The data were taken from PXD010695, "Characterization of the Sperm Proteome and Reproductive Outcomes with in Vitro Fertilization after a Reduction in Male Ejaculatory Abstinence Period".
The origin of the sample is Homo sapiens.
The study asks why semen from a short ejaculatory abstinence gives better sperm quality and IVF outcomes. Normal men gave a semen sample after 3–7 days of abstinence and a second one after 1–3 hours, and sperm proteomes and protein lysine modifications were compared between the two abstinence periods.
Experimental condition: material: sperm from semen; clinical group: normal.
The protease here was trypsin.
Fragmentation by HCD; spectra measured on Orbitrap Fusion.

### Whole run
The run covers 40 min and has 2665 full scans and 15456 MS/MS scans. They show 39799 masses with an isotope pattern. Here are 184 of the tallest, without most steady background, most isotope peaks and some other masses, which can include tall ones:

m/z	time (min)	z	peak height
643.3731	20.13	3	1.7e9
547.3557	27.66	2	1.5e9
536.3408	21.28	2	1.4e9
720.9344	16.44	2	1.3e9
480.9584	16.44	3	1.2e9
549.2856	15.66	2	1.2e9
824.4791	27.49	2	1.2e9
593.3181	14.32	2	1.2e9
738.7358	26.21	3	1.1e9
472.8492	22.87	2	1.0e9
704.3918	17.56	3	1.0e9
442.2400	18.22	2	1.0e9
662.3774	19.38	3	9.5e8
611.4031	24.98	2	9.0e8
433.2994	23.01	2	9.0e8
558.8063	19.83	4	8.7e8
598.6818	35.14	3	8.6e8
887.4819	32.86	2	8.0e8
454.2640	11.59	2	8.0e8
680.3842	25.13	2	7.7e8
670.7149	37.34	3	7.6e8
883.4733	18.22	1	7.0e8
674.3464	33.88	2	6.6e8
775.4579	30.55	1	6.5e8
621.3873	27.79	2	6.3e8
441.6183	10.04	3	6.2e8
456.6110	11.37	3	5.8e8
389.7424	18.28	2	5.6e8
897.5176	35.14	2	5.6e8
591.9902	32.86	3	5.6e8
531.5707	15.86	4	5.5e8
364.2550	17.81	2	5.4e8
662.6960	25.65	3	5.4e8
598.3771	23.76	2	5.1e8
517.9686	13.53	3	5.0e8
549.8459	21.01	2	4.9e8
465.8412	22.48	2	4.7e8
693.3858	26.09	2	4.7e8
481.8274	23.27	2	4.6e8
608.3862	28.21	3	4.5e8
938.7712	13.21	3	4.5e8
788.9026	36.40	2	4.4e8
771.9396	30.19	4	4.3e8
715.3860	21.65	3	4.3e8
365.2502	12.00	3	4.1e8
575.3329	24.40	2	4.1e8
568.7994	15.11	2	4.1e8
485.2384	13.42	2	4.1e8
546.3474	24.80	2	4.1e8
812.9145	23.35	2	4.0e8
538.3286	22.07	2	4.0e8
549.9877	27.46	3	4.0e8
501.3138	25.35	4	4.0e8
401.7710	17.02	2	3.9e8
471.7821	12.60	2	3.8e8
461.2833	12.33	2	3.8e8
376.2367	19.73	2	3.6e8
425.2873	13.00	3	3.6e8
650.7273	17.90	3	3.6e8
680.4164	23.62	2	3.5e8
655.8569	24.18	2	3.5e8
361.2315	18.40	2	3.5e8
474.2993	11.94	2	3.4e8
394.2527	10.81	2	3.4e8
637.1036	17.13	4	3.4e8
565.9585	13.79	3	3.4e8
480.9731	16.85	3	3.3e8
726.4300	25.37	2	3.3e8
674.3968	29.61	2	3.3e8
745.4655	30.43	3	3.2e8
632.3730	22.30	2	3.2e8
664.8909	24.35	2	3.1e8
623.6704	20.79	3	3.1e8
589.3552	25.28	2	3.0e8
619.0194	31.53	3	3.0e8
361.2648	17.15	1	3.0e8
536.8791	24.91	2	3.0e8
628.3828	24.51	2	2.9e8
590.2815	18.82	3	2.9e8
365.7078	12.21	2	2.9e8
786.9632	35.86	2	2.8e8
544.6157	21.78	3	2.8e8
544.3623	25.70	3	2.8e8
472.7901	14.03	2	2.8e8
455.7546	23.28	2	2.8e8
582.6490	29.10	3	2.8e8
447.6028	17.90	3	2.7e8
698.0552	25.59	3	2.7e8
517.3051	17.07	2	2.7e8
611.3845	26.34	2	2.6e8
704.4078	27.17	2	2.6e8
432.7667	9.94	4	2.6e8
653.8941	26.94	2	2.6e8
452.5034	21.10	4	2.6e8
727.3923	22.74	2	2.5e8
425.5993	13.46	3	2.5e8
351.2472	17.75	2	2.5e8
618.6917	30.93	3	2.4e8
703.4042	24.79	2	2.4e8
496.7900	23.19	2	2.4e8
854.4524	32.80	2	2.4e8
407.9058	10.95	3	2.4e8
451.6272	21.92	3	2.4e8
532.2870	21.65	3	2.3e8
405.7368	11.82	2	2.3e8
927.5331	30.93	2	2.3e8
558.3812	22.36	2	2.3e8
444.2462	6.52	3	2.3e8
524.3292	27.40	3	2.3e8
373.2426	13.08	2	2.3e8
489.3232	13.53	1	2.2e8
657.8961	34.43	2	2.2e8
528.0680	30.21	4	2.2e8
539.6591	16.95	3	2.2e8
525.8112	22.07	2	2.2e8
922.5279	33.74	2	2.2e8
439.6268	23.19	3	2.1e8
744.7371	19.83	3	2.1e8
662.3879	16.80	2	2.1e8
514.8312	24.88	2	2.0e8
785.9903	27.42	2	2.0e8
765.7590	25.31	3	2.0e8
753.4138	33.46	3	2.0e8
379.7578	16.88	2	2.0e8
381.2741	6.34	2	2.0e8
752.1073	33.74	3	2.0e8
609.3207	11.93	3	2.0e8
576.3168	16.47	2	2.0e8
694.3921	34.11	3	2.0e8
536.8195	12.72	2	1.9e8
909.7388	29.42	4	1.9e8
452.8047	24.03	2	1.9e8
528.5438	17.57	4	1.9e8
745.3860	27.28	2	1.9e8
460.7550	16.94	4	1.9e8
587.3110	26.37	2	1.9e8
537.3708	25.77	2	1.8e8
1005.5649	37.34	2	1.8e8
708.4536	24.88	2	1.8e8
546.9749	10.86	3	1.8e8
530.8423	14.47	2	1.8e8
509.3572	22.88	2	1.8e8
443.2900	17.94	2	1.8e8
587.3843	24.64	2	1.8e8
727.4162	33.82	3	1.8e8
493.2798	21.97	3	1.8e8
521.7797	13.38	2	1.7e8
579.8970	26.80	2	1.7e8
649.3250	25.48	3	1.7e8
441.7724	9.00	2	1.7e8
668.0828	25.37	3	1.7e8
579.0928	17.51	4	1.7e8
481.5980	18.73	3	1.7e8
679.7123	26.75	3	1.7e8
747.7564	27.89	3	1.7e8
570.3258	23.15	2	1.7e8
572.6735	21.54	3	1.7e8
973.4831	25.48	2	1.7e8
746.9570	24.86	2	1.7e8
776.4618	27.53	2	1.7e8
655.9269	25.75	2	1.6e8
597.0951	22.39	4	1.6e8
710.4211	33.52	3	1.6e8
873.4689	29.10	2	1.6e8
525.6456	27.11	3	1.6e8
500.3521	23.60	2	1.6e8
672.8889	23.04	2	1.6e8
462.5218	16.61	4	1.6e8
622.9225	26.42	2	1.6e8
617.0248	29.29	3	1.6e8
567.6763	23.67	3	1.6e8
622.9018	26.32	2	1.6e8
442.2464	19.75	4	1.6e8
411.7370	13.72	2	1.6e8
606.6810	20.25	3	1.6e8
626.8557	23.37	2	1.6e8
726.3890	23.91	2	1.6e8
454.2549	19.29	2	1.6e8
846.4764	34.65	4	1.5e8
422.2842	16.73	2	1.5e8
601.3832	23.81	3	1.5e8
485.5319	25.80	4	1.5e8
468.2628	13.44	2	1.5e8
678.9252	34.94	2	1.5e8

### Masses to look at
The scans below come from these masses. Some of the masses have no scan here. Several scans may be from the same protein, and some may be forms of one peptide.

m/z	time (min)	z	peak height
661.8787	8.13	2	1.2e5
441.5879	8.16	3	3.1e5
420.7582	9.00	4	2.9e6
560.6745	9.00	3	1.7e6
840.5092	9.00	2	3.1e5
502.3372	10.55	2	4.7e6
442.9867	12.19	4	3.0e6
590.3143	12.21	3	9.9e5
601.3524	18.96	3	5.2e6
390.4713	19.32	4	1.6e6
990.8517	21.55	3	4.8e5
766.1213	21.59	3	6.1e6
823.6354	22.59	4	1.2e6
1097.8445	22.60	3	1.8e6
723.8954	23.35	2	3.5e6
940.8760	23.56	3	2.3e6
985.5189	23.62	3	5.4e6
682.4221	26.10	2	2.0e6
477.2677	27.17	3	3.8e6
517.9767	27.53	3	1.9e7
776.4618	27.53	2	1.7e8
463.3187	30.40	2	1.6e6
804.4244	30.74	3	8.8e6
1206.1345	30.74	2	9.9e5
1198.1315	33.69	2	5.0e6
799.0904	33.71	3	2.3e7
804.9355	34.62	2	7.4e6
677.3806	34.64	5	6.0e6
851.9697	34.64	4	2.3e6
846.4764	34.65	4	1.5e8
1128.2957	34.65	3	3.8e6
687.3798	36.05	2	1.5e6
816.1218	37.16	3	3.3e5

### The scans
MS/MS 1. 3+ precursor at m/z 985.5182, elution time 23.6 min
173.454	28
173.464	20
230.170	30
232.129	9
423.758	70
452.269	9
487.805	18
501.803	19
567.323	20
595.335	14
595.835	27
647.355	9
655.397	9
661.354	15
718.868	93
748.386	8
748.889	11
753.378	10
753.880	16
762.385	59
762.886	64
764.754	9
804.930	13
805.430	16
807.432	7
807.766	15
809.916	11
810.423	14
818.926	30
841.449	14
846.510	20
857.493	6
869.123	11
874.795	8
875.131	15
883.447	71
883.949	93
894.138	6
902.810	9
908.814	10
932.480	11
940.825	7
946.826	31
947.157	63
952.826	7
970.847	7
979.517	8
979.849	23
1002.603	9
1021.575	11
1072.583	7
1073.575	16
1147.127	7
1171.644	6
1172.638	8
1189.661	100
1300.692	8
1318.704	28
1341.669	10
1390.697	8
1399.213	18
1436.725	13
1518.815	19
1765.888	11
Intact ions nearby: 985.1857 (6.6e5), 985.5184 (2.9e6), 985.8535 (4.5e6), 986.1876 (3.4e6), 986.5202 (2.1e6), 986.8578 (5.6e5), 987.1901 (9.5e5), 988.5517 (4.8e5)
Candidate peptides:
* (+229.16)-SGK(+229.16)DGVMGMN(+0.98)SIEPAK(+229.16)ETTTNV: very high, 99%
Peak identities:
1189.661 → y9
883.949 → b13++ isotope
718.868 → b10++
883.447 → b13++
423.758 → b4++
762.886 → b11++ isotope
762.385 → b11++
818.926 → b12++
230.170 → intact tag
1318.704 → y10
595.835 → b8++
979.849 → prec-NH3+++
567.323 → b7++
846.510 → b4
501.803 → b6++
1518.815 → y12
753.880 → b11-H2O++ isotope
661.354 → b9++
810.423 → b12-H2O++ isotope
595.335 → y9++
1436.725 → b10
1765.888 → b13
1021.575 → y7
809.916 → b12-H2O++
753.378 → b11-H2O++
1002.603 → b6
655.397 → internal-EPAK(+229.16)
232.129 → y2
452.269 → b5++
1172.638 → y9-H2O isotope
1300.692 → y10-H2O
979.517 → prec-H2O+++
1171.644 → y9-H2O
857.493 → internal-PAK(+229.16)ETT

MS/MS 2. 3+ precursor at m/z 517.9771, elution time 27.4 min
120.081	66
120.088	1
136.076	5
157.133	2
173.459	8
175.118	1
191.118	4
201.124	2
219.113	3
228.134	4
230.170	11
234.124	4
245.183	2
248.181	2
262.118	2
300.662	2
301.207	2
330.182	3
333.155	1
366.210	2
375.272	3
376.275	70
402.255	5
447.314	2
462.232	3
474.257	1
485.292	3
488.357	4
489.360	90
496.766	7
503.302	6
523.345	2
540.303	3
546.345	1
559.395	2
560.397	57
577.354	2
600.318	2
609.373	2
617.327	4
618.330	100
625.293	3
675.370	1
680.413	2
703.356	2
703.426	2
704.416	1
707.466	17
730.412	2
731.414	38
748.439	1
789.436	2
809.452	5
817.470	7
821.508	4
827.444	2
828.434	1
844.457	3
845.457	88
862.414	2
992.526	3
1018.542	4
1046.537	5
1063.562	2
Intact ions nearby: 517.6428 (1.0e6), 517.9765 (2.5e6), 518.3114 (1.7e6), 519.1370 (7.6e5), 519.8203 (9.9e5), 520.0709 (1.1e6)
Candidate peptides:
* (+229.16)-ATTDLNFALK(+229.16): very high, 99%
Peak identities:
618.330 → b4
489.360 → y2
845.457 → b6
376.275 → y1
120.081 → Imm-F
560.397 → y3
731.414 → b5
707.466 → y4
230.170 → intact tag
503.302 → b3
402.255 → b2
1046.537 → b8-NH3
228.134 → internal-LN
234.124 → internal-NF-CO
191.118 → internal-FA-CO
821.508 → y5
992.526 → b7
485.292 → b3-H2O
219.113 → internal-FA
262.118 → internal-NF
301.207 → b1
1063.562 → b8
600.318 → b4-H2O
245.183 → y2++
827.444 → b6-H2O
333.155 → internal-NFA
828.434 → b6-NH3

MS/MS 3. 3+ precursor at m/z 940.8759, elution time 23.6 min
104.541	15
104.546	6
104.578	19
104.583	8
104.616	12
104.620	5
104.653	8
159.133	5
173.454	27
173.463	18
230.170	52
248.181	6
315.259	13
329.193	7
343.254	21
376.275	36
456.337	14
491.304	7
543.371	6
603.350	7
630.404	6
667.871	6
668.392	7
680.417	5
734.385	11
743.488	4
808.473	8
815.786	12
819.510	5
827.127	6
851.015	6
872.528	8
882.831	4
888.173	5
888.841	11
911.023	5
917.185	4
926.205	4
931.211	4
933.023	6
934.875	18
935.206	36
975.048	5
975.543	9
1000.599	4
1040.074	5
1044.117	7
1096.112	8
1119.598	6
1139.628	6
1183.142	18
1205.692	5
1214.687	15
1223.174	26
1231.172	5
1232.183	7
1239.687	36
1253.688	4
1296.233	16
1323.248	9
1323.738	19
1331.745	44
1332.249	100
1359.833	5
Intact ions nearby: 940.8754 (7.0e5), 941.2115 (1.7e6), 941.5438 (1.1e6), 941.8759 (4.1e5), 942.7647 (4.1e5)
Candidate peptides:
* (+229.16)-IISSIEQK(+229.16)EENK(+229.16)GGEDK(+229.16): very high, 99%
Peak identities:
230.170 → intact tag
1239.687 → y16++
935.206 → prec-NH3+++
376.275 → y1
1223.174 → b16++
343.254 → b1
934.875 → prec-H2O+++
1183.142 → y15++
456.337 → b2
315.259 → a1
734.385 → y5
975.543 → y11++ isotope
872.528 → b6
808.473 → b10++
1096.112 → y13++
491.304 → y2
1044.117 → b12++
603.350 → y7++
667.871 → y8++
1139.628 → y14++
543.371 → b3
630.404 → b4
1231.172 → y16-NH3++
1205.692 → y7
911.023 → y10++
975.048 → y11++
743.488 → b5
1000.599 → b7

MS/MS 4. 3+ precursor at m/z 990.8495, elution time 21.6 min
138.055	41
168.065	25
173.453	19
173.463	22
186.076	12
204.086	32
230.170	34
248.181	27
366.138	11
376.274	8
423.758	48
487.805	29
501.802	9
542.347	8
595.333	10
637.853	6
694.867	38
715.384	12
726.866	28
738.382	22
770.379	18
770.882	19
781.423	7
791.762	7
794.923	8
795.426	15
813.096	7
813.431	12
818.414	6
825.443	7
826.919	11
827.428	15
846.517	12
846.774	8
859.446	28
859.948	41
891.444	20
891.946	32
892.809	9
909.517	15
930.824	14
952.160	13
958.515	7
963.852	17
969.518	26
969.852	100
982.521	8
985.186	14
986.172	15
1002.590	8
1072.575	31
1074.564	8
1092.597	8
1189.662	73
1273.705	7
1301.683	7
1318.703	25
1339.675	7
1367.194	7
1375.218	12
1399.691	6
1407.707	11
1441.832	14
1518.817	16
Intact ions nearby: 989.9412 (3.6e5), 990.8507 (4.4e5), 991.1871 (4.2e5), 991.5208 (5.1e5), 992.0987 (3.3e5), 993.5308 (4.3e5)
Relative to scan 1, this peptide measures about 15.99 Da heavier. The peaks in common include that scan's b4, b4++, b6, b6++, y9, y9++, y10 and y12. Moved by the same mass, divided by the ion's charge: scan 1's b10++ to 726.866, b11++ to 770.379, b12++ to 826.919, b13++ to 891.444.
Candidate peptides:
* (+229.16)-SGK(+229.16)DGVM(+15.99)GMN(+0.98)SIEPAK(+229.16)ETTTNV: low, 55%
* (+229.16)-SGK(+229.16)DGVMGM(+15.99)N(+0.98)SIEPAK(+229.16)ETTTNV: very low, 30%
Peak identities, taking the likeliest candidate:
1189.662 → y9
423.758 → b4++
230.170 → intact tag
891.946 → b13++ isotope
726.866 → b10++
969.518 → prec-CH4SO+++
1318.703 → y10
891.444 → b13++
770.882 → b11++ isotope
770.379 → b11++
1518.817 → y12
846.517 → b4
826.919 → b12++
595.333 → y9++
501.802 → b6++
1002.590 → b6
1092.597 → y8
1301.683 → y10-NH3
818.414 → b12-NH3++

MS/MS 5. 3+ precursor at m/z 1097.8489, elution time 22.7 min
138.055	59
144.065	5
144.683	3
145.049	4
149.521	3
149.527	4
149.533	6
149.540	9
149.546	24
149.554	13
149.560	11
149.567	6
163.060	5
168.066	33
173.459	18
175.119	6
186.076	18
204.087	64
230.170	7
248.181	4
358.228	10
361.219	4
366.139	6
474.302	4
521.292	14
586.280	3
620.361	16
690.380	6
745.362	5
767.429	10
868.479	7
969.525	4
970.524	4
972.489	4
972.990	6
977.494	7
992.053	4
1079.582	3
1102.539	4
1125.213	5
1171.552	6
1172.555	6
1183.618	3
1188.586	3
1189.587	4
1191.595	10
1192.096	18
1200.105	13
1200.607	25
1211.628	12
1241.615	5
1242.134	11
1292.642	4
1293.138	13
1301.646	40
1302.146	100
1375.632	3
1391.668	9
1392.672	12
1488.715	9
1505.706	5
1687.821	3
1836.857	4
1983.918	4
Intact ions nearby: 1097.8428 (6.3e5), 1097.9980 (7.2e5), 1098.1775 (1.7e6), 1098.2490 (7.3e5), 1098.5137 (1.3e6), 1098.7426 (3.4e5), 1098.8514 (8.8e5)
Candidate peptides:
* (+229.16)-QYVFTTQNPN(+892.32)GTESEISVR: high, 90%
Peak identities:
1302.146 → Y1++ isotope
204.087 → HexNAc
138.055 → HexNAc fragment
1301.646 → Y1++
168.066 → HexNAc-2H2O
1200.607 → Y0++ isotope
186.076 → HexNAc-H2O
620.361 → b3
521.292 → b2
1200.105 → Y0++
1211.628 → b8
767.429 → b4
358.228 → b1
230.170 → intact tag
868.479 → b5
977.494 → y9
1172.555 → y11-NH3 isotope
1171.552 → y11-NH3
175.119 → y1
366.139 → HexHexNAc
690.380 → y6
144.065 → HexNAc fragment
474.302 → y4
361.219 → y3
1189.587 → y11 isotope
970.524 → b6 isotope
969.525 → b6
586.280 → y11-NH3++
1188.586 → y11
1079.582 → b7-H2O

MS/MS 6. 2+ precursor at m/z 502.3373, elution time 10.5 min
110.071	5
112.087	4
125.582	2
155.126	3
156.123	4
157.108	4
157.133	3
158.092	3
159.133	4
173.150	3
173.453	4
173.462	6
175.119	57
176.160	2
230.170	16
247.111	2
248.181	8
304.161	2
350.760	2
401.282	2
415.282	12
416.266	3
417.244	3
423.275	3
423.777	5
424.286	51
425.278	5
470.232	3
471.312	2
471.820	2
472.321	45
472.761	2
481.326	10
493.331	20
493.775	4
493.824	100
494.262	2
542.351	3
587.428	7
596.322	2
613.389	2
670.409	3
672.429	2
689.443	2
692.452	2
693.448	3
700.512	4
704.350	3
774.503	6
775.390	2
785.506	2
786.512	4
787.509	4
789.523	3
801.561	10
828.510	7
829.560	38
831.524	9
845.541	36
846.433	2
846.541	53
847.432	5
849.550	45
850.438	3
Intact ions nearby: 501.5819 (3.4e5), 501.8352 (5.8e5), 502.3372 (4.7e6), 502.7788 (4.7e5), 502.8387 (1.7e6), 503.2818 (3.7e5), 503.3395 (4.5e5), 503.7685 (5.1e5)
Candidate peptides: no confident match
Some peaks fit a peptide that may have been co-isolated: (+229.16)-AAVAAGC(+57.02)R, 2+, precursor 502.78. Ions: y1 175.119, b3 471.312, b4 542.351, b5 613.389, b6 670.409, y7 704.350

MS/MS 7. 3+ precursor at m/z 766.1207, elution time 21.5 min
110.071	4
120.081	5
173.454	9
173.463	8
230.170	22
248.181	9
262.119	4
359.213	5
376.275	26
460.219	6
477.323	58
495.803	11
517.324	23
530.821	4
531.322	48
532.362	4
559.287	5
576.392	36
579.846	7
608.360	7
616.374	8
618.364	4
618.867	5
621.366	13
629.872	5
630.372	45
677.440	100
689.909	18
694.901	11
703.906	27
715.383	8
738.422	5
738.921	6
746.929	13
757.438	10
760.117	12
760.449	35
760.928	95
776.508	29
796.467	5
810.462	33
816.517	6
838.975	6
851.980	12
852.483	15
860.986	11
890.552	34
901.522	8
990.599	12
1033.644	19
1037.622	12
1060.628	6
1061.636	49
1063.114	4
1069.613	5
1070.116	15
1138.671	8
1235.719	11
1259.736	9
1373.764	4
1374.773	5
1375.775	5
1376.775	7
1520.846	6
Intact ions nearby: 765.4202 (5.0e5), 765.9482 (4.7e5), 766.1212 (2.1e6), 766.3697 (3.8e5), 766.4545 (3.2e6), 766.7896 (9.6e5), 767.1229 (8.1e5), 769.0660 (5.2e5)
Candidate peptides:
* (+229.16)-TK(+229.16)STGGAPTFNVTVTK(+229.16): very high, 99%
Peak identities:
677.440 → y4
760.928 → b11++
477.323 → y2
1061.636 → b7
531.322 → b7++
630.372 → b9++
576.392 → y3
760.449 → prec-NH3+++
890.552 → y6
810.462 → b12++
776.508 → y5
703.906 → b10++
376.275 → y1
230.170 → intact tag
1033.644 → a7
852.483 → b13-H2O++ isotope
621.366 → b9-H2O++
990.599 → b6
760.117 → prec-H2O+++
1037.622 → y7
851.980 → b13-H2O++
495.803 → b6++
694.901 → b10-H2O++
860.986 → b13++
1235.719 → y9
1259.736 → b9
901.522 → b14-H2O++
1138.671 → y8
579.846 → b8++
460.219 → internal-PTFN
1520.846 → b11
559.287 → internal-PTFNV
618.867 → y9++ isotope
120.081 → Imm-F
618.364 → y9++
262.119 → internal-FN

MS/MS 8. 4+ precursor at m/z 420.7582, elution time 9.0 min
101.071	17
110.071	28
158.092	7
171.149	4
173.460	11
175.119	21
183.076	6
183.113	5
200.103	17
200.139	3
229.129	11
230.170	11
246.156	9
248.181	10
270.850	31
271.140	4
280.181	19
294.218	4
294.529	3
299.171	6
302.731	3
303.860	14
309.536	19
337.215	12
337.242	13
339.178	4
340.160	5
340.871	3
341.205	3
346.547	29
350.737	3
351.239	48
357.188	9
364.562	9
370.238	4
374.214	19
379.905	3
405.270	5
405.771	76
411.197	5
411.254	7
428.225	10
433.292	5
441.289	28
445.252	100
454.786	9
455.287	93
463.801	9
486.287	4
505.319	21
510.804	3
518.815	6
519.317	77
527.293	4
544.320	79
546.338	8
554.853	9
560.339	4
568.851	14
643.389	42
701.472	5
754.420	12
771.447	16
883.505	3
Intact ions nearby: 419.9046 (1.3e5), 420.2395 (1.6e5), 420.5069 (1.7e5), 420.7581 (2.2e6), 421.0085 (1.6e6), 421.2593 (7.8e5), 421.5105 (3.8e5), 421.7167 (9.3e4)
Candidate peptides:
* (+229.16)-K(+229.16)NHAQVVAQAR: very high, 99%
Peak identities:
445.252 → y4
455.287 → b4++
544.320 → y5
519.317 → b5++
351.239 → b2++
643.389 → y6
346.547 → b5+++
110.071 → Imm-H
175.119 → y1
374.214 → y3
280.181 → b3+++
200.103 → internal-AQ
101.071 → Imm-Q
771.447 → y7
568.851 → b6++
303.860 → b4+++
754.420 → y7-NH3
230.170 → intact tag
229.129 → y2-NH3
428.225 → y4-NH3
246.156 → y2
357.188 → y3-NH3
158.092 → y1-NH3
411.254 → b3-NH3++
299.171 → internal-AQV
701.472 → b2
294.218 → b1++
271.140 → internal-AQA
527.293 → y5-NH3
560.339 → b6-NH3++
510.804 → b5-NH3++

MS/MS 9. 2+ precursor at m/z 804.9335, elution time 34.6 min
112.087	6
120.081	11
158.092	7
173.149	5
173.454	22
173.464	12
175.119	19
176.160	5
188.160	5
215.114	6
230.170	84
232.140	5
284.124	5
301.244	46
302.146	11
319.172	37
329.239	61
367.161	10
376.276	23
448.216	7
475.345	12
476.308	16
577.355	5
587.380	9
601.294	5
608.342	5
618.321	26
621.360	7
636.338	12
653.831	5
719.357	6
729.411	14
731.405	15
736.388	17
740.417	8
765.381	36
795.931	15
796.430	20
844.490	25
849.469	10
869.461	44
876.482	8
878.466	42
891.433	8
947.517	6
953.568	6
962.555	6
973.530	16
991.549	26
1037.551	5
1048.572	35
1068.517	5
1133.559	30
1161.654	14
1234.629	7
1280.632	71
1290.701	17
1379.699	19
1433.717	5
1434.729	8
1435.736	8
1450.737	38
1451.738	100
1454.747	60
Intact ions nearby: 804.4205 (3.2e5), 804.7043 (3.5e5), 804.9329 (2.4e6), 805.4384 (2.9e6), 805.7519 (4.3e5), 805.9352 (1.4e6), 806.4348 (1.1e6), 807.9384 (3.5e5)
Candidate peptides:
* (+229.16)-VFC(+57.02)ELLGLESGR: very high, 99%
Peak identities:
230.170 → intact tag
1280.632 → y11
329.239 → b1
301.244 → a1
878.466 → b5
319.172 → y3
765.381 → b4
1048.572 → b7
1133.559 → y10
618.321 → y6
991.549 → b6
844.490 → y8
796.430 → prec-NH3++
175.119 → y1
1290.701 → b9
476.308 → b2
973.530 → y9
731.405 → y7
795.931 → prec-H2O++
1161.654 → b8
636.338 → b3
120.081 → Imm-F
302.146 → y3-NH3
158.092 → y1-NH3
448.216 → y4
215.114 → y2-NH3
112.087 → Imm-R-NH3
608.342 → a3
232.140 → y2
601.294 → y6-NH3

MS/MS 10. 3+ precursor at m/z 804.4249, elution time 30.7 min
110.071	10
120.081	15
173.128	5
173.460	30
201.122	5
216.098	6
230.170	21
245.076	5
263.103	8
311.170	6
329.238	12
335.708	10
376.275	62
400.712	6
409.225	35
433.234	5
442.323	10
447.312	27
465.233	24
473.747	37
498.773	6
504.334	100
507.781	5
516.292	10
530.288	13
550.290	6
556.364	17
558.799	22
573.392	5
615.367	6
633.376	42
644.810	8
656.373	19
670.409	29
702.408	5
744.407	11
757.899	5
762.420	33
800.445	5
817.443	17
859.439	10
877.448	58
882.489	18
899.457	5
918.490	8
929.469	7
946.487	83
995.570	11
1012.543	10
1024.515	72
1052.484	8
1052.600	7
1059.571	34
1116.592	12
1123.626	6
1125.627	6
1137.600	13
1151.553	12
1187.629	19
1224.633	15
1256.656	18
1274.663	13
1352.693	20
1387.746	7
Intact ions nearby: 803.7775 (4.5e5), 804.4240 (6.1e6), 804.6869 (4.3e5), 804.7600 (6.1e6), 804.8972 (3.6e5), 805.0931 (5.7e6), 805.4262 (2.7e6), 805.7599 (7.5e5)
Candidate peptides:
* (+229.16)-VLNNM(+15.99)EIGASLFDEEGAK(+229.16): very high, 99%
Peak identities:
504.334 → y3
946.487 → b6
1024.515 → y7
376.275 → y1
877.448 → y6
633.376 → y4
1059.571 → b7
762.420 → y5
670.409 → b4
447.312 → y2
230.170 → intact tag
1352.693 → y11
1187.629 → b9
1256.656 → b10-H2O
882.489 → b6-CH4SO
817.443 → b5
556.364 → b3
1224.633 → y9
120.081 → Imm-F
1137.600 → y8
1274.663 → b10
329.238 → b1
1116.592 → b8
744.407 → y5-H2O
995.570 → b7-CH4SO
442.323 → b2
859.439 → y6-H2O
263.103 → internal-FD
918.490 → a6
1387.746 → b11
929.469 → b6-NH3
1052.600 → b8-CH4SO
216.098 → internal-GAS
1123.626 → b9-CH4SO
615.367 → y4-H2O
173.128 → internal-SL-CO
245.076 → internal-DE
201.122 → internal-SL

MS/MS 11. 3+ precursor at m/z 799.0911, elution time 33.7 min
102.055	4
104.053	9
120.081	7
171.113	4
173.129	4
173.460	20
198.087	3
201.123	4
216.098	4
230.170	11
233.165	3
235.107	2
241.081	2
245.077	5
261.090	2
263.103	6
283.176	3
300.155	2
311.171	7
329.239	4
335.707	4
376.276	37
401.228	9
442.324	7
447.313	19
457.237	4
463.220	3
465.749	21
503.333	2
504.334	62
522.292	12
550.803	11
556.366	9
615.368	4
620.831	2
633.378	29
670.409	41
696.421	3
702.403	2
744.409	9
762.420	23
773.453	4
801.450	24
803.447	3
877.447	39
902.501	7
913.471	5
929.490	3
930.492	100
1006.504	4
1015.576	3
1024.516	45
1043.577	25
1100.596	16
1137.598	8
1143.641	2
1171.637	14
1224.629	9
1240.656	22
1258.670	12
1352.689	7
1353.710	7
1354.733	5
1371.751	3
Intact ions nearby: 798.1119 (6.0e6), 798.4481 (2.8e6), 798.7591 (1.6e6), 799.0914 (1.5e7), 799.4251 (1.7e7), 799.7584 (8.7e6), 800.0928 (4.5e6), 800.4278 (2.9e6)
Compared with scan 10, this peptide measures about 16.00 Da lighter. The peaks in common include that scan's y3, y4, y5, y6, y7, y8, y9 and y11. Moved by the same mass: scan 10's b5 to 801.450, b6 to 930.492, b7 to 1043.577, b8 to 1100.596, b9 to 1171.637.
Candidate peptides:
* (+229.16)-VLNNMEIGASLFDEEGAK(+229.16): very high, 99%
Peak identities:
930.492 → b6
504.334 → y3
1024.516 → y7
670.409 → b4
877.447 → y6
376.276 → y1
633.378 → y4
1043.577 → b7
801.450 → b5
762.420 → y5
1240.656 → b10-H2O
447.313 → y2
1100.596 → b8
1171.637 → b9
1258.670 → b10
230.170 → intact tag
104.053 → Imm-M
744.409 → y5-H2O
556.366 → b3
1224.629 → y9
1137.598 → y8
902.501 → a6
1352.689 → y11
120.081 → Imm-F
442.324 → b2
263.103 → internal-FD
1354.733 → b11-NH3
245.077 → internal-DE
913.471 → b6-NH3
329.239 → b1
615.368 → y4-H2O
173.129 → internal-SL-CO
102.055 → Imm-E
171.113 → internal-IG
1006.504 → y7-H2O
773.453 → a5
201.123 → internal-SL
216.098 → internal-GAS
1371.751 → b11
198.087 → internal-GAS-H2O
1015.576 → a7
463.220 → internal-SLFD
261.090 → internal-ME
1143.641 → a9
235.107 → internal-FD-CO
300.155 → internal-EIG

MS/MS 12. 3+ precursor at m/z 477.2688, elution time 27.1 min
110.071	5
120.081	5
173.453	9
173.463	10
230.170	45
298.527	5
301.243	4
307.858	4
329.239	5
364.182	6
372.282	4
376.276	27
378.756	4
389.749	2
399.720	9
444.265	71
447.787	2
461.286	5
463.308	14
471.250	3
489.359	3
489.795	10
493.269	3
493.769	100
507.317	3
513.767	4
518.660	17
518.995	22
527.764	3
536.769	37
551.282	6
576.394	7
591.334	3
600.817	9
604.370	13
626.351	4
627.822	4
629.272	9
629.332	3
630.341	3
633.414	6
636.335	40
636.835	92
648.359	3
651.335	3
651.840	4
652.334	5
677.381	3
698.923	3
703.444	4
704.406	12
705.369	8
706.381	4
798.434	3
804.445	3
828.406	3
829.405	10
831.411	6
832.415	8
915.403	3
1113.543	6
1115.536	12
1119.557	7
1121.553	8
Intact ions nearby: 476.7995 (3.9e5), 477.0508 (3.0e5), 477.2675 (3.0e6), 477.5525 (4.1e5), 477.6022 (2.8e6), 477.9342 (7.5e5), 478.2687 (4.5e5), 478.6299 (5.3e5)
Candidate peptides: no confident match

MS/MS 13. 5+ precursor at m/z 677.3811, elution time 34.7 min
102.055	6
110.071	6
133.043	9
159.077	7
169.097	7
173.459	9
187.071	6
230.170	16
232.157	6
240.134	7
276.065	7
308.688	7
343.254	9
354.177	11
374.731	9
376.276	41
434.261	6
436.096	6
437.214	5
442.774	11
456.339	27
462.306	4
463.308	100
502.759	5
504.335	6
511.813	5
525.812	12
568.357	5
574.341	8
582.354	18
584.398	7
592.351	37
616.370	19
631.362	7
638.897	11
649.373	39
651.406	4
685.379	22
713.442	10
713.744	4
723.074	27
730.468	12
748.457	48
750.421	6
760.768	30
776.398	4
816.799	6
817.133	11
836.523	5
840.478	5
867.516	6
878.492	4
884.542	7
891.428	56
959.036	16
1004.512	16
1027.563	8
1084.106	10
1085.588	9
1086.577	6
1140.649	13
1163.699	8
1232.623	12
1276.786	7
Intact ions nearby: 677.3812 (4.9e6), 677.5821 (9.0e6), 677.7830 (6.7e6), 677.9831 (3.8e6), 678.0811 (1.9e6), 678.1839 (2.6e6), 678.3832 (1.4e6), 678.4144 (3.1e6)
Candidate peptides:
* (+229.16)-LIC(+57.02)C(+57.02)DILDVLDK(+229.16)HLIPAANTGESK(+229.16): very high, 99%
Peak identities:
463.308 → y2
891.428 → b5
376.276 → y1
649.373 → y4
592.351 → y3
760.768 → b15+++
723.074 → b14+++
456.339 → b2
685.379 → b13+++
616.370 → b3
230.170 → intact tag
1004.512 → b6
959.036 → b12++
1140.649 → b15++
1232.623 → b8
354.177 → internal-PAAN
817.133 → b17+++ isotope
1084.106 → b14++
343.254 → b1
133.043 → Imm-C(cam)
1085.588 → y9-H2O
1027.563 → b13++
574.341 → y3-H2O
159.077 → internal-TG
276.065 → internal-C(+57.02)D
169.097 → internal-PA
240.134 → internal-PAA
631.362 → y4-H2O
110.071 → Imm-H
102.055 → Imm-E
750.421 → y5
187.071 → internal-GE
816.799 → b17+++
436.096 → internal-C(+57.02)C(+57.02)D
232.157 → y2++
840.478 → b18+++
776.398 → b4
878.492 → b19+++

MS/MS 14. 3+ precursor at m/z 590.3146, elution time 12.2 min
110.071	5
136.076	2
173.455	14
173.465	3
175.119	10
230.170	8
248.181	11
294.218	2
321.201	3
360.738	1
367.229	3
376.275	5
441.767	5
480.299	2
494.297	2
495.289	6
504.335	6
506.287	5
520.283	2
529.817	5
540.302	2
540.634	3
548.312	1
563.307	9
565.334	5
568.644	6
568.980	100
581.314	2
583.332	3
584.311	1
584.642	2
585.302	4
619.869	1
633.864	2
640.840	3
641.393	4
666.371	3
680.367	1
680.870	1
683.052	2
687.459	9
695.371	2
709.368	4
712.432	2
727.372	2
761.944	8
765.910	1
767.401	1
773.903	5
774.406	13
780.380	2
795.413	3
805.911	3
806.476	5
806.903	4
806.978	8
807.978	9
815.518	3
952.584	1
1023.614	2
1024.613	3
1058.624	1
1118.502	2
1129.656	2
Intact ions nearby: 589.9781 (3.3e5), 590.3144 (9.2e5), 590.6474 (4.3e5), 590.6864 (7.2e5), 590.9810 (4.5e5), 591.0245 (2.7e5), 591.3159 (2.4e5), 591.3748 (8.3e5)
Candidate peptides:
* (+229.16)-K(+229.16)C(+57.02)YEM(+15.99)ASHLR: high, 90%
Peak identities:
568.980 → prec-CH4SO+++
175.119 → y1
230.170 → intact tag
110.071 → Imm-H
585.302 → b5-NH3++
583.332 → y5
795.413 → y7-CH4SO
666.371 → y6-CH4SO
584.642 → prec-NH3+++
520.283 → b4++
1118.502 → y9-CH4SO
136.076 → Imm-Y
294.218 → b1++
584.311 → prec-H2O+++

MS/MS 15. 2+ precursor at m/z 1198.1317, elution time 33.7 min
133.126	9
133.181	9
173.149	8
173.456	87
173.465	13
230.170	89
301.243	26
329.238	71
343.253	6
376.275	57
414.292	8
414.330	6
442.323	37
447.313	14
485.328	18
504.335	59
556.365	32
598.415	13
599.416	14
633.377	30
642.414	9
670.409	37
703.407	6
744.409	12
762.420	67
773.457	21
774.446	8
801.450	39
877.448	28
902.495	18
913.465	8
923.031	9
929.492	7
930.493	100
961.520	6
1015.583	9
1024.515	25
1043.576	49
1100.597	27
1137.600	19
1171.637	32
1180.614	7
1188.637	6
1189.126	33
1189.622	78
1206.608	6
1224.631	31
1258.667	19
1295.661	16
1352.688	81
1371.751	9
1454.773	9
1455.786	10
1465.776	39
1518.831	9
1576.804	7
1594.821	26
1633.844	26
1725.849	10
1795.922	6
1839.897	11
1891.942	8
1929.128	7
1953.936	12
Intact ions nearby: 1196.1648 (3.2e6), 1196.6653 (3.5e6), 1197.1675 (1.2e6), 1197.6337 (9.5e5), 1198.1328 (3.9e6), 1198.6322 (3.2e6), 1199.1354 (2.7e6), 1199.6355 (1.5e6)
The same neutral mass as scan 11, at another charge and at about the same time. Recurring here: that scan's y3, y4, y5, y6, y7, y8, y9 and y11.
Candidate peptides:
* (+229.16)-VLNNMEIGASLFDEEGAK(+229.16): very high, 99%
Peak identities:
930.493 → b6
230.170 → intact tag
1352.688 → y11
1189.622 → prec-NH3++
329.238 → b1
762.420 → y5
504.335 → y3
376.275 → y1
1043.576 → b7
1465.776 → y12
801.450 → b5
442.323 → b2
670.409 → b4
1189.126 → prec-H2O++
556.365 → b3
1171.637 → b9
1224.631 → y9
633.377 → y4
877.448 → y6
1100.597 → b8
1633.844 → b13
1594.821 → y13
301.243 → a1
1024.515 → y7
773.457 → a5
1137.600 → y8
1258.667 → b10
902.495 → a6
1295.661 → y10
447.313 → y2
744.409 → y5-H2O
1953.936 → y16
1839.897 → y15
1725.849 → y14
642.414 → a4
1015.583 → a7
1518.831 → b12
1371.751 → b11
913.465 → b6-NH3
1891.942 → b15
1576.804 → y13-H2O
414.330 → a2

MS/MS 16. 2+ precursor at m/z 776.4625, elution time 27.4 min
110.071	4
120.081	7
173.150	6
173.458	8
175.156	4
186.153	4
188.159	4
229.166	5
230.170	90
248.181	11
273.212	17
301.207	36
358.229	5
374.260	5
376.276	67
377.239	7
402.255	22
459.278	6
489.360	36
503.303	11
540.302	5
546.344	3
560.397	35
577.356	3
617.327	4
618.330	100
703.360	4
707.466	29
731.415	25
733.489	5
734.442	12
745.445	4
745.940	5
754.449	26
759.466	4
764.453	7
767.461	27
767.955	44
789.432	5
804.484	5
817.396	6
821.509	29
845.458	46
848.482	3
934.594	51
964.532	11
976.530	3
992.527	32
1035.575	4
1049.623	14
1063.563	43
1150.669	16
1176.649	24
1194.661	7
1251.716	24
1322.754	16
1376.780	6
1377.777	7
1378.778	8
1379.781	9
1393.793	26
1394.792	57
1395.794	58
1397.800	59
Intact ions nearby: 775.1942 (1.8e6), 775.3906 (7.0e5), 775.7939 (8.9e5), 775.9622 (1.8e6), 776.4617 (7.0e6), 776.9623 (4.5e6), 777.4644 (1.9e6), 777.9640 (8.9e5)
Same neutral mass as scan 2, at another charge and at about the same time. The peaks in common include that scan's b6, b7, b8, y1, y2, y3, y4 and y5.
Candidate peptides:
* (+229.16)-ATTDLNFALK(+229.16): very high, 99%
Peak identities:
618.330 → b4
230.170 → intact tag
376.276 → y1
934.594 → y6
845.458 → b6
767.955 → prec-NH3++
1063.563 → b8
301.207 → b1
489.360 → y2
560.397 → y3
992.527 → b7
821.509 → y5
707.466 → y4
767.461 → prec-H2O++
731.415 → b5
1251.716 → y9
1176.649 → b9
402.255 → b2
273.212 → a1
1150.669 → y8
1049.623 → y7
964.532 → a7
503.303 → b3
120.081 → Imm-F
804.484 → y5-NH3
374.260 → a2
1035.575 → a8

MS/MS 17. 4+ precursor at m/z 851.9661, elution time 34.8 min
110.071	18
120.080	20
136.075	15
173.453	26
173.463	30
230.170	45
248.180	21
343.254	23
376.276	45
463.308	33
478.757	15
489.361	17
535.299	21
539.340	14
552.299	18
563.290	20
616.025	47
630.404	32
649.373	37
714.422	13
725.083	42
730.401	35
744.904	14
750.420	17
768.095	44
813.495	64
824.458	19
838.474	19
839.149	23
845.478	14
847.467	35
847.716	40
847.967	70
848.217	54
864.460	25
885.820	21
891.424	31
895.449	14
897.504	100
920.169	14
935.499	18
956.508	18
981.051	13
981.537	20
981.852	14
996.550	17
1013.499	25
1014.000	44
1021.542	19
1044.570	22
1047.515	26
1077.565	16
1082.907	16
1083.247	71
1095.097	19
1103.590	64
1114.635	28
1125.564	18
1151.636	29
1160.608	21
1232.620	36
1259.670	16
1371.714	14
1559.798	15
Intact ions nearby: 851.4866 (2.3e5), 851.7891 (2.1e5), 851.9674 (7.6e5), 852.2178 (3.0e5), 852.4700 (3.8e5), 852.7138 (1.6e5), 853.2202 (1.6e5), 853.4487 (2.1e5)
Candidate peptides: no confident match

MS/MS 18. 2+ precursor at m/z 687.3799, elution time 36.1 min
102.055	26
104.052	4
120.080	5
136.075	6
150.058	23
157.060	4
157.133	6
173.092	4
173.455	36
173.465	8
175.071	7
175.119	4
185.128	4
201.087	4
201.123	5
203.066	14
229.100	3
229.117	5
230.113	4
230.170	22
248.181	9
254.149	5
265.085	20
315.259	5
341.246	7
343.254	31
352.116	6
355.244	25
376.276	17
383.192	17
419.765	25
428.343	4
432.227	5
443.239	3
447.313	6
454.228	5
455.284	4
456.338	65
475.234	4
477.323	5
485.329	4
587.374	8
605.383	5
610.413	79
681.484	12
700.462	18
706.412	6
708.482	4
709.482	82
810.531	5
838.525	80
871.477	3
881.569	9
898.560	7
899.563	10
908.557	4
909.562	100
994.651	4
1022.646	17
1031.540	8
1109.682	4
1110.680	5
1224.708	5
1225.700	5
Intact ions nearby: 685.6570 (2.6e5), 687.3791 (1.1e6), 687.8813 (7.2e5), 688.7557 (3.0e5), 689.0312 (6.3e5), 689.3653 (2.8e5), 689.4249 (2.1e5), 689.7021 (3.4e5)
Candidate peptides:
* (+229.16)-ILPGVEALSN(+0.98)M: very high, 99%
Peak identities:
909.562 → b7
709.482 → b5
838.525 → b6
610.413 → b4
456.338 → b2
343.254 → b1
102.055 → Imm-E
150.058 → y1
230.170 → intact tag
265.085 → y2
383.192 → internal-PGVE
1022.646 → b8
203.066 → internal-SN(+0.98)
681.484 → a5
881.569 → a7
175.071 → internal-SN(+0.98)-CO
157.133 → internal-AL-CO
352.116 → y3
201.123 → internal-LS
810.531 → a6
315.259 → a1
229.117 → internal-VE
454.228 → internal-PGVEA
254.149 → internal-PGV
1110.680 → b9 isotope
1224.708 → b10
185.128 → internal-AL
428.343 → a2
201.087 → internal-EA
173.092 → internal-EA-CO
994.651 → a8
1109.682 → b9
104.052 → Imm-M

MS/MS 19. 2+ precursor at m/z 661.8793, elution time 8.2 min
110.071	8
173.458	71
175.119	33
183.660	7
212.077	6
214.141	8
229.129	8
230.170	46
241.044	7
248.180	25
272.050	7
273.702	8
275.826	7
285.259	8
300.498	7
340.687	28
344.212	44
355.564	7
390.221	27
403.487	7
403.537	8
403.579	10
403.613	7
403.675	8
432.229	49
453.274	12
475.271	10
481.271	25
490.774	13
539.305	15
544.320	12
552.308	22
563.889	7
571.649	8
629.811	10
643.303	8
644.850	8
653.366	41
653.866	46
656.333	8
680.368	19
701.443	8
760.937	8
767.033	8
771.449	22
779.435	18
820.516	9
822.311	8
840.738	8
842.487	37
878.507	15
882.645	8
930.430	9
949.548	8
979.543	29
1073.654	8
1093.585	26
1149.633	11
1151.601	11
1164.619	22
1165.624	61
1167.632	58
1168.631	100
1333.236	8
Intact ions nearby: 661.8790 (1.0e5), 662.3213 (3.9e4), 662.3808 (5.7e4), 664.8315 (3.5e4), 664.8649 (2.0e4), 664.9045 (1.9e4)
Against scan 8, the neutral mass is about 357.26 Da lighter. The peaks in common include that scan's y1, y5 and y7. Shifted by that mass, divided by the ion's charge: that scan's b2 to 344.212 (b1 here), b6++ to 390.221 (b5++ here).
Candidate peptides:
* (+229.16)-NHAQVVAQAR: very high, 99%
Peak identities:
230.170 → intact tag
653.866 → prec-NH3++ isotope
344.212 → b1
653.366 → prec-NH3++
842.487 → y8
175.119 → y1
979.543 → y9
390.221 → b5++
481.271 → b2
552.308 → b3
771.449 → y7
680.368 → b4
779.435 → b5
878.507 → b6
539.305 → b8++
544.320 → y5
453.274 → a2
475.271 → b7++
229.129 → y2-NH3
949.548 → b7
110.071 → Imm-H

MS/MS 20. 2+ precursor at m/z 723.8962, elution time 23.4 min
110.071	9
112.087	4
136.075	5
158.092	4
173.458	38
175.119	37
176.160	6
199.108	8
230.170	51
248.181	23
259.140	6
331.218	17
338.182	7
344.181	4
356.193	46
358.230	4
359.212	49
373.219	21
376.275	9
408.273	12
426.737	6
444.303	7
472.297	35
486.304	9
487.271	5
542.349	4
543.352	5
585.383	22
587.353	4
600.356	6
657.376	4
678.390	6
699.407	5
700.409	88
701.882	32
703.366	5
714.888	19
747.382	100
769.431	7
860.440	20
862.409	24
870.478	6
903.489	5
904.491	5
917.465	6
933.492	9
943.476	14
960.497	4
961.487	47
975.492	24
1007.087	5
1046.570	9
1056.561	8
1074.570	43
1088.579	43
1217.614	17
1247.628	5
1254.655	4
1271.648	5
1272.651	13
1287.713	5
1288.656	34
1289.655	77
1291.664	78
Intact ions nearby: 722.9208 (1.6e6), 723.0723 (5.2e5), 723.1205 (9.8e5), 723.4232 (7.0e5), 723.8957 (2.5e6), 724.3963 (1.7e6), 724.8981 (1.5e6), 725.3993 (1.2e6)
Candidate peptides:
* (+229.16)-ELIDC(+57.02)TLPTR: very high, 99%
Peak identities:
747.382 → y6
700.409 → b4
230.170 → intact tag
359.212 → b1
961.487 → b6
356.193 → y3-NH3
1088.579 → y9
1074.570 → b7
175.119 → y1
472.297 → b2
975.492 → y8
862.409 → y7
585.383 → b3
373.219 → y3
860.440 → b5
714.888 → prec-H2O++
331.218 → a1
943.476 → b6-H2O
1046.570 → a7
486.304 → y4
933.492 → a6
1056.561 → b7-H2O
199.108 → internal-PT
444.303 → a2
259.140 → y2-NH3
1254.655 → b9-H2O
158.092 → y1-NH3
587.353 → y5
112.087 → Imm-R-NH3

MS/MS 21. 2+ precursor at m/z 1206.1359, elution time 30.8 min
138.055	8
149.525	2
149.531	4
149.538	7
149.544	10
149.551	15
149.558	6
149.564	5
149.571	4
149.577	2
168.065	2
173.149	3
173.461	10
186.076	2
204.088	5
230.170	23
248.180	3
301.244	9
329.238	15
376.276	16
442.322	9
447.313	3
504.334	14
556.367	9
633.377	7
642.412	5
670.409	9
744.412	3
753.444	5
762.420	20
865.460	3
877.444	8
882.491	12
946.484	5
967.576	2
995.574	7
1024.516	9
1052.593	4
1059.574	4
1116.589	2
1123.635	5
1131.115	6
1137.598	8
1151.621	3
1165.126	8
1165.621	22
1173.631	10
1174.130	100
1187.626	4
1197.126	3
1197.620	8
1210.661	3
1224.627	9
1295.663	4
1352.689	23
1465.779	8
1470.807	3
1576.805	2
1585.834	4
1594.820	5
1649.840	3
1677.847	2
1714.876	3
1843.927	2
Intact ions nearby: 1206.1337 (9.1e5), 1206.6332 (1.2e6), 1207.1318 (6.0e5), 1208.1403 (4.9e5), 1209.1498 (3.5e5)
Same neutral mass as scan 10, in a different charge state and at about the same time. The peaks in common include that scan's y3, y4, y5, y6, y7, y8, y9 and y11.
Candidate peptides:
* (+229.16)-VLNNM(+15.99)EIGASLFDEEGAK(+229.16): very high, 99%
Peak identities:
1174.130 → prec-CH4SO++
230.170 → intact tag
1352.689 → y11
762.420 → y5
376.276 → y1
329.238 → b1
504.334 → y3
882.491 → b6-CH4SO
442.322 → b2
1024.516 → y7
1224.627 → y9
556.367 → b3
670.409 → b4
301.244 → a1
1197.620 → prec-NH3++
1465.779 → y12
1137.598 → y8
877.444 → y6
995.574 → b7-CH4SO
633.377 → y4
642.412 → a4
946.484 → b6
1123.635 → b9-CH4SO
753.444 → b5-CH4SO
1594.820 → y13
1585.834 → b13-CH4SO
1295.663 → y10
1059.574 → b7
1187.626 → b9
1052.593 → b8-CH4SO
1210.661 → b10-CH4SO
447.313 → y2
1197.126 → prec-H2O++
1649.840 → b13
744.412 → y5-H2O
1714.876 → b14-CH4SO
1470.807 → b12-CH4SO
1677.847 → y14-CH4SO
1576.805 → y13-H2O
1116.589 → b8
1843.927 → b15-CH4SO

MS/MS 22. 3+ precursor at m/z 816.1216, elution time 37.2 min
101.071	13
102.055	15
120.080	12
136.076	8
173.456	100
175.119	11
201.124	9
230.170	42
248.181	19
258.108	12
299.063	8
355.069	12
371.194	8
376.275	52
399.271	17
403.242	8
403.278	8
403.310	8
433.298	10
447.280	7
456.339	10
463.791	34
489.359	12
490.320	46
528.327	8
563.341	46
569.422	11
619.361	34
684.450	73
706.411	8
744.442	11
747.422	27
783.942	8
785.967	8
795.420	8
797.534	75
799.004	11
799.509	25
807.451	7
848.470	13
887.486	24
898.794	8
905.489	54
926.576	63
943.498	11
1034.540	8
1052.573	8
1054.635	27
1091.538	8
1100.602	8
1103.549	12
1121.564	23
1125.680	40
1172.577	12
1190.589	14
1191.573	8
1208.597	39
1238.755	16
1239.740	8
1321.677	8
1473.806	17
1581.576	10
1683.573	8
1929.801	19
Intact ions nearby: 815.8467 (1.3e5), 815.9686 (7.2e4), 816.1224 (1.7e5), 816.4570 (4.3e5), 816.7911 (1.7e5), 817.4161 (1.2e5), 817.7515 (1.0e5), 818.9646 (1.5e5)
Candidate peptides:
* (+229.16)-ILLDLEQALSSEGTQENK(+229.16): very high, 99%
Peak identities:
797.534 → b5
684.450 → b4
926.576 → b6
905.489 → y6
376.275 → y1
490.320 → y2
230.170 → intact tag
1125.680 → b8
1208.597 → y9
619.361 → y3
1054.635 → b7
747.422 → y4
887.486 → y6-H2O
1121.564 → y8
1238.755 → b9
102.055 → Imm-E
1190.589 → y9-H2O
848.470 → y5
101.071 → Imm-Q
258.108 → internal-EQ
1103.549 → y8-H2O
569.422 → b3
456.339 → b2
201.124 → internal-LS
1321.677 → y10
371.194 → internal-LEQ
1191.573 → y9-NH3
1034.540 → y7

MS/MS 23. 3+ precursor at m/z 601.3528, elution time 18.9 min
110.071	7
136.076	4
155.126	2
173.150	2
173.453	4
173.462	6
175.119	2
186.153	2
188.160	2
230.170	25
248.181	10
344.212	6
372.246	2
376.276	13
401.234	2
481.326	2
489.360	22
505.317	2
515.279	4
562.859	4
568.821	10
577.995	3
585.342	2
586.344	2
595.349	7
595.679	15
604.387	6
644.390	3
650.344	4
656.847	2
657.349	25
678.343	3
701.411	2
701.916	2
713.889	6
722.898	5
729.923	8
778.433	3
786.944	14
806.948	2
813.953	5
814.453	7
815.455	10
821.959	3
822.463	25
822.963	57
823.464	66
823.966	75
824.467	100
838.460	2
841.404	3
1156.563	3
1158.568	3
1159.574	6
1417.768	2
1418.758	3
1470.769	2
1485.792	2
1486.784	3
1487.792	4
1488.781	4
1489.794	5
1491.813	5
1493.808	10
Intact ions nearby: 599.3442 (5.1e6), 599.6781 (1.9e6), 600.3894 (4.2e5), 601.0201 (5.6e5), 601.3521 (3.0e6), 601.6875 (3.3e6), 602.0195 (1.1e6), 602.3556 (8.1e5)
Candidate peptides:
* (+229.16)-NGNYYK(+229.16)DIK(+229.16): very high, 99%
Peak identities:
230.170 → intact tag
657.349 → b7++
489.360 → y2
595.679 → prec-NH3+++
376.276 → y1
729.923 → y8++
595.349 → prec-H2O+++
344.212 → b1
604.387 → y3
713.889 → b8++
562.859 → y5++
136.076 → Imm-Y
515.279 → b3
650.344 → a4
678.343 → b4
841.404 → b5
644.390 → y6++
701.916 → y7++ isotope
701.411 → y7++
401.234 → b2
481.326 → y4++

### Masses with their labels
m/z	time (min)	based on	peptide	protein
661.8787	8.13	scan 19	(+229.16)-NHAQVVAQAR	PGK2
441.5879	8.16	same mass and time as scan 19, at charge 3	(+229.16)-NHAQVVAQAR	PGK2
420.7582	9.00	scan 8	(+229.16)-K(+229.16)NHAQVVAQAR	PGK2
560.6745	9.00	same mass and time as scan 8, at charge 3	(+229.16)-K(+229.16)NHAQVVAQAR	PGK2
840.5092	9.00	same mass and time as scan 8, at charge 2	(+229.16)-K(+229.16)NHAQVVAQAR	PGK2
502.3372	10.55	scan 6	no label	-
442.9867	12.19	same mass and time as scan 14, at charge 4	(+229.16)-K(+229.16)C(+57.02)YEM(+15.99)ASHLR	PFN1
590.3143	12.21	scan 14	(+229.16)-K(+229.16)C(+57.02)YEM(+15.99)ASHLR	PFN1
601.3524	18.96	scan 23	(+229.16)-NGNYYK(+229.16)DIK(+229.16)	EQTN
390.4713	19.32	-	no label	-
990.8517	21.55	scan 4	(+229.16)-SGK(+229.16)DGVM(+15.99)GMN(+0.98)SIEPAK(+229.16)ETTTNV (site uncertain)	SLC2A14
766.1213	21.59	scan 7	(+229.16)-TK(+229.16)STGGAPTFNVTVTK(+229.16)	PFN1
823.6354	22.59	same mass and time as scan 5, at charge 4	(+229.16)-QYVFTTQNPN(+892.32)GTESEISVR	EQTN
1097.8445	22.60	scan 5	(+229.16)-QYVFTTQNPN(+892.32)GTESEISVR	EQTN
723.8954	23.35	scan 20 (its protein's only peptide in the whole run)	(+229.16)-ELIDC(+57.02)TLPTR	MYCBPAP (rests on one peptide)
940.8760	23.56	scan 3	(+229.16)-IISSIEQK(+229.16)EENK(+229.16)GGEDK(+229.16)	YWHAE
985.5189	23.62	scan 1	(+229.16)-SGK(+229.16)DGVMGMN(+0.98)SIEPAK(+229.16)ETTTNV	SLC2A14
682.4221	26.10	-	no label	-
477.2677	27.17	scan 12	no label	-
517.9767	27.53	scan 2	(+229.16)-ATTDLNFALK(+229.16)	EQTN
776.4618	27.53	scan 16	(+229.16)-ATTDLNFALK(+229.16)	EQTN
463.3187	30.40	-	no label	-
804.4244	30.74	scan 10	(+229.16)-VLNNM(+15.99)EIGASLFDEEGAK(+229.16)	PGK2
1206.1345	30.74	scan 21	(+229.16)-VLNNM(+15.99)EIGASLFDEEGAK(+229.16)	PGK2
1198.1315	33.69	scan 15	(+229.16)-VLNNMEIGASLFDEEGAK(+229.16)	PGK2
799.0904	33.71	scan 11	(+229.16)-VLNNMEIGASLFDEEGAK(+229.16)	PGK2
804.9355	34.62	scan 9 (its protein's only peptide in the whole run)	(+229.16)-VFC(+57.02)ELLGLESGR	MYO5C (rests on one peptide)
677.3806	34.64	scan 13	(+229.16)-LIC(+57.02)C(+57.02)DILDVLDK(+229.16)HLIPAANTGESK(+229.16)	YWHAE
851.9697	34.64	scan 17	no label	-
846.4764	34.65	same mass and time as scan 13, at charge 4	(+229.16)-LIC(+57.02)C(+57.02)DILDVLDK(+229.16)HLIPAANTGESK(+229.16)	YWHAE
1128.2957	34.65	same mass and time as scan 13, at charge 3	(+229.16)-LIC(+57.02)C(+57.02)DILDVLDK(+229.16)HLIPAANTGESK(+229.16)	YWHAE
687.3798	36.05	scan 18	(+229.16)-ILPGVEALSN(+0.98)M	PGK2
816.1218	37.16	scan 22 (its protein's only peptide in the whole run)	(+229.16)-ILLDLEQALSSEGTQENK(+229.16)	CUL7 (rests on one peptide)

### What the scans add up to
- Scans 2, 5, 16 and 23: 3 peptides of Equatorin (EQTN, Q9NQ60). These scans cover residues 58-95 of its 294 residues.
- Scans 3 and 13: 2 peptides of 14-3-3 protein epsilon (YWHAE, P62258). These scans cover residues 62-78 and 95-118 of its 255 residues.
- Scans 7 and 14: 2 peptides of Profilin-1 (PFN1, P07737). These scans cover residues 90-105 and 127-136 of its 140 residues.
- Scans 8, 10, 11, 15, 18, 19 and 21: 4 peptides of Phosphoglycerate kinase 2 (PGK2, P07205). These scans cover residues 247-264, 322-332 and 407-417 of its 417 residues.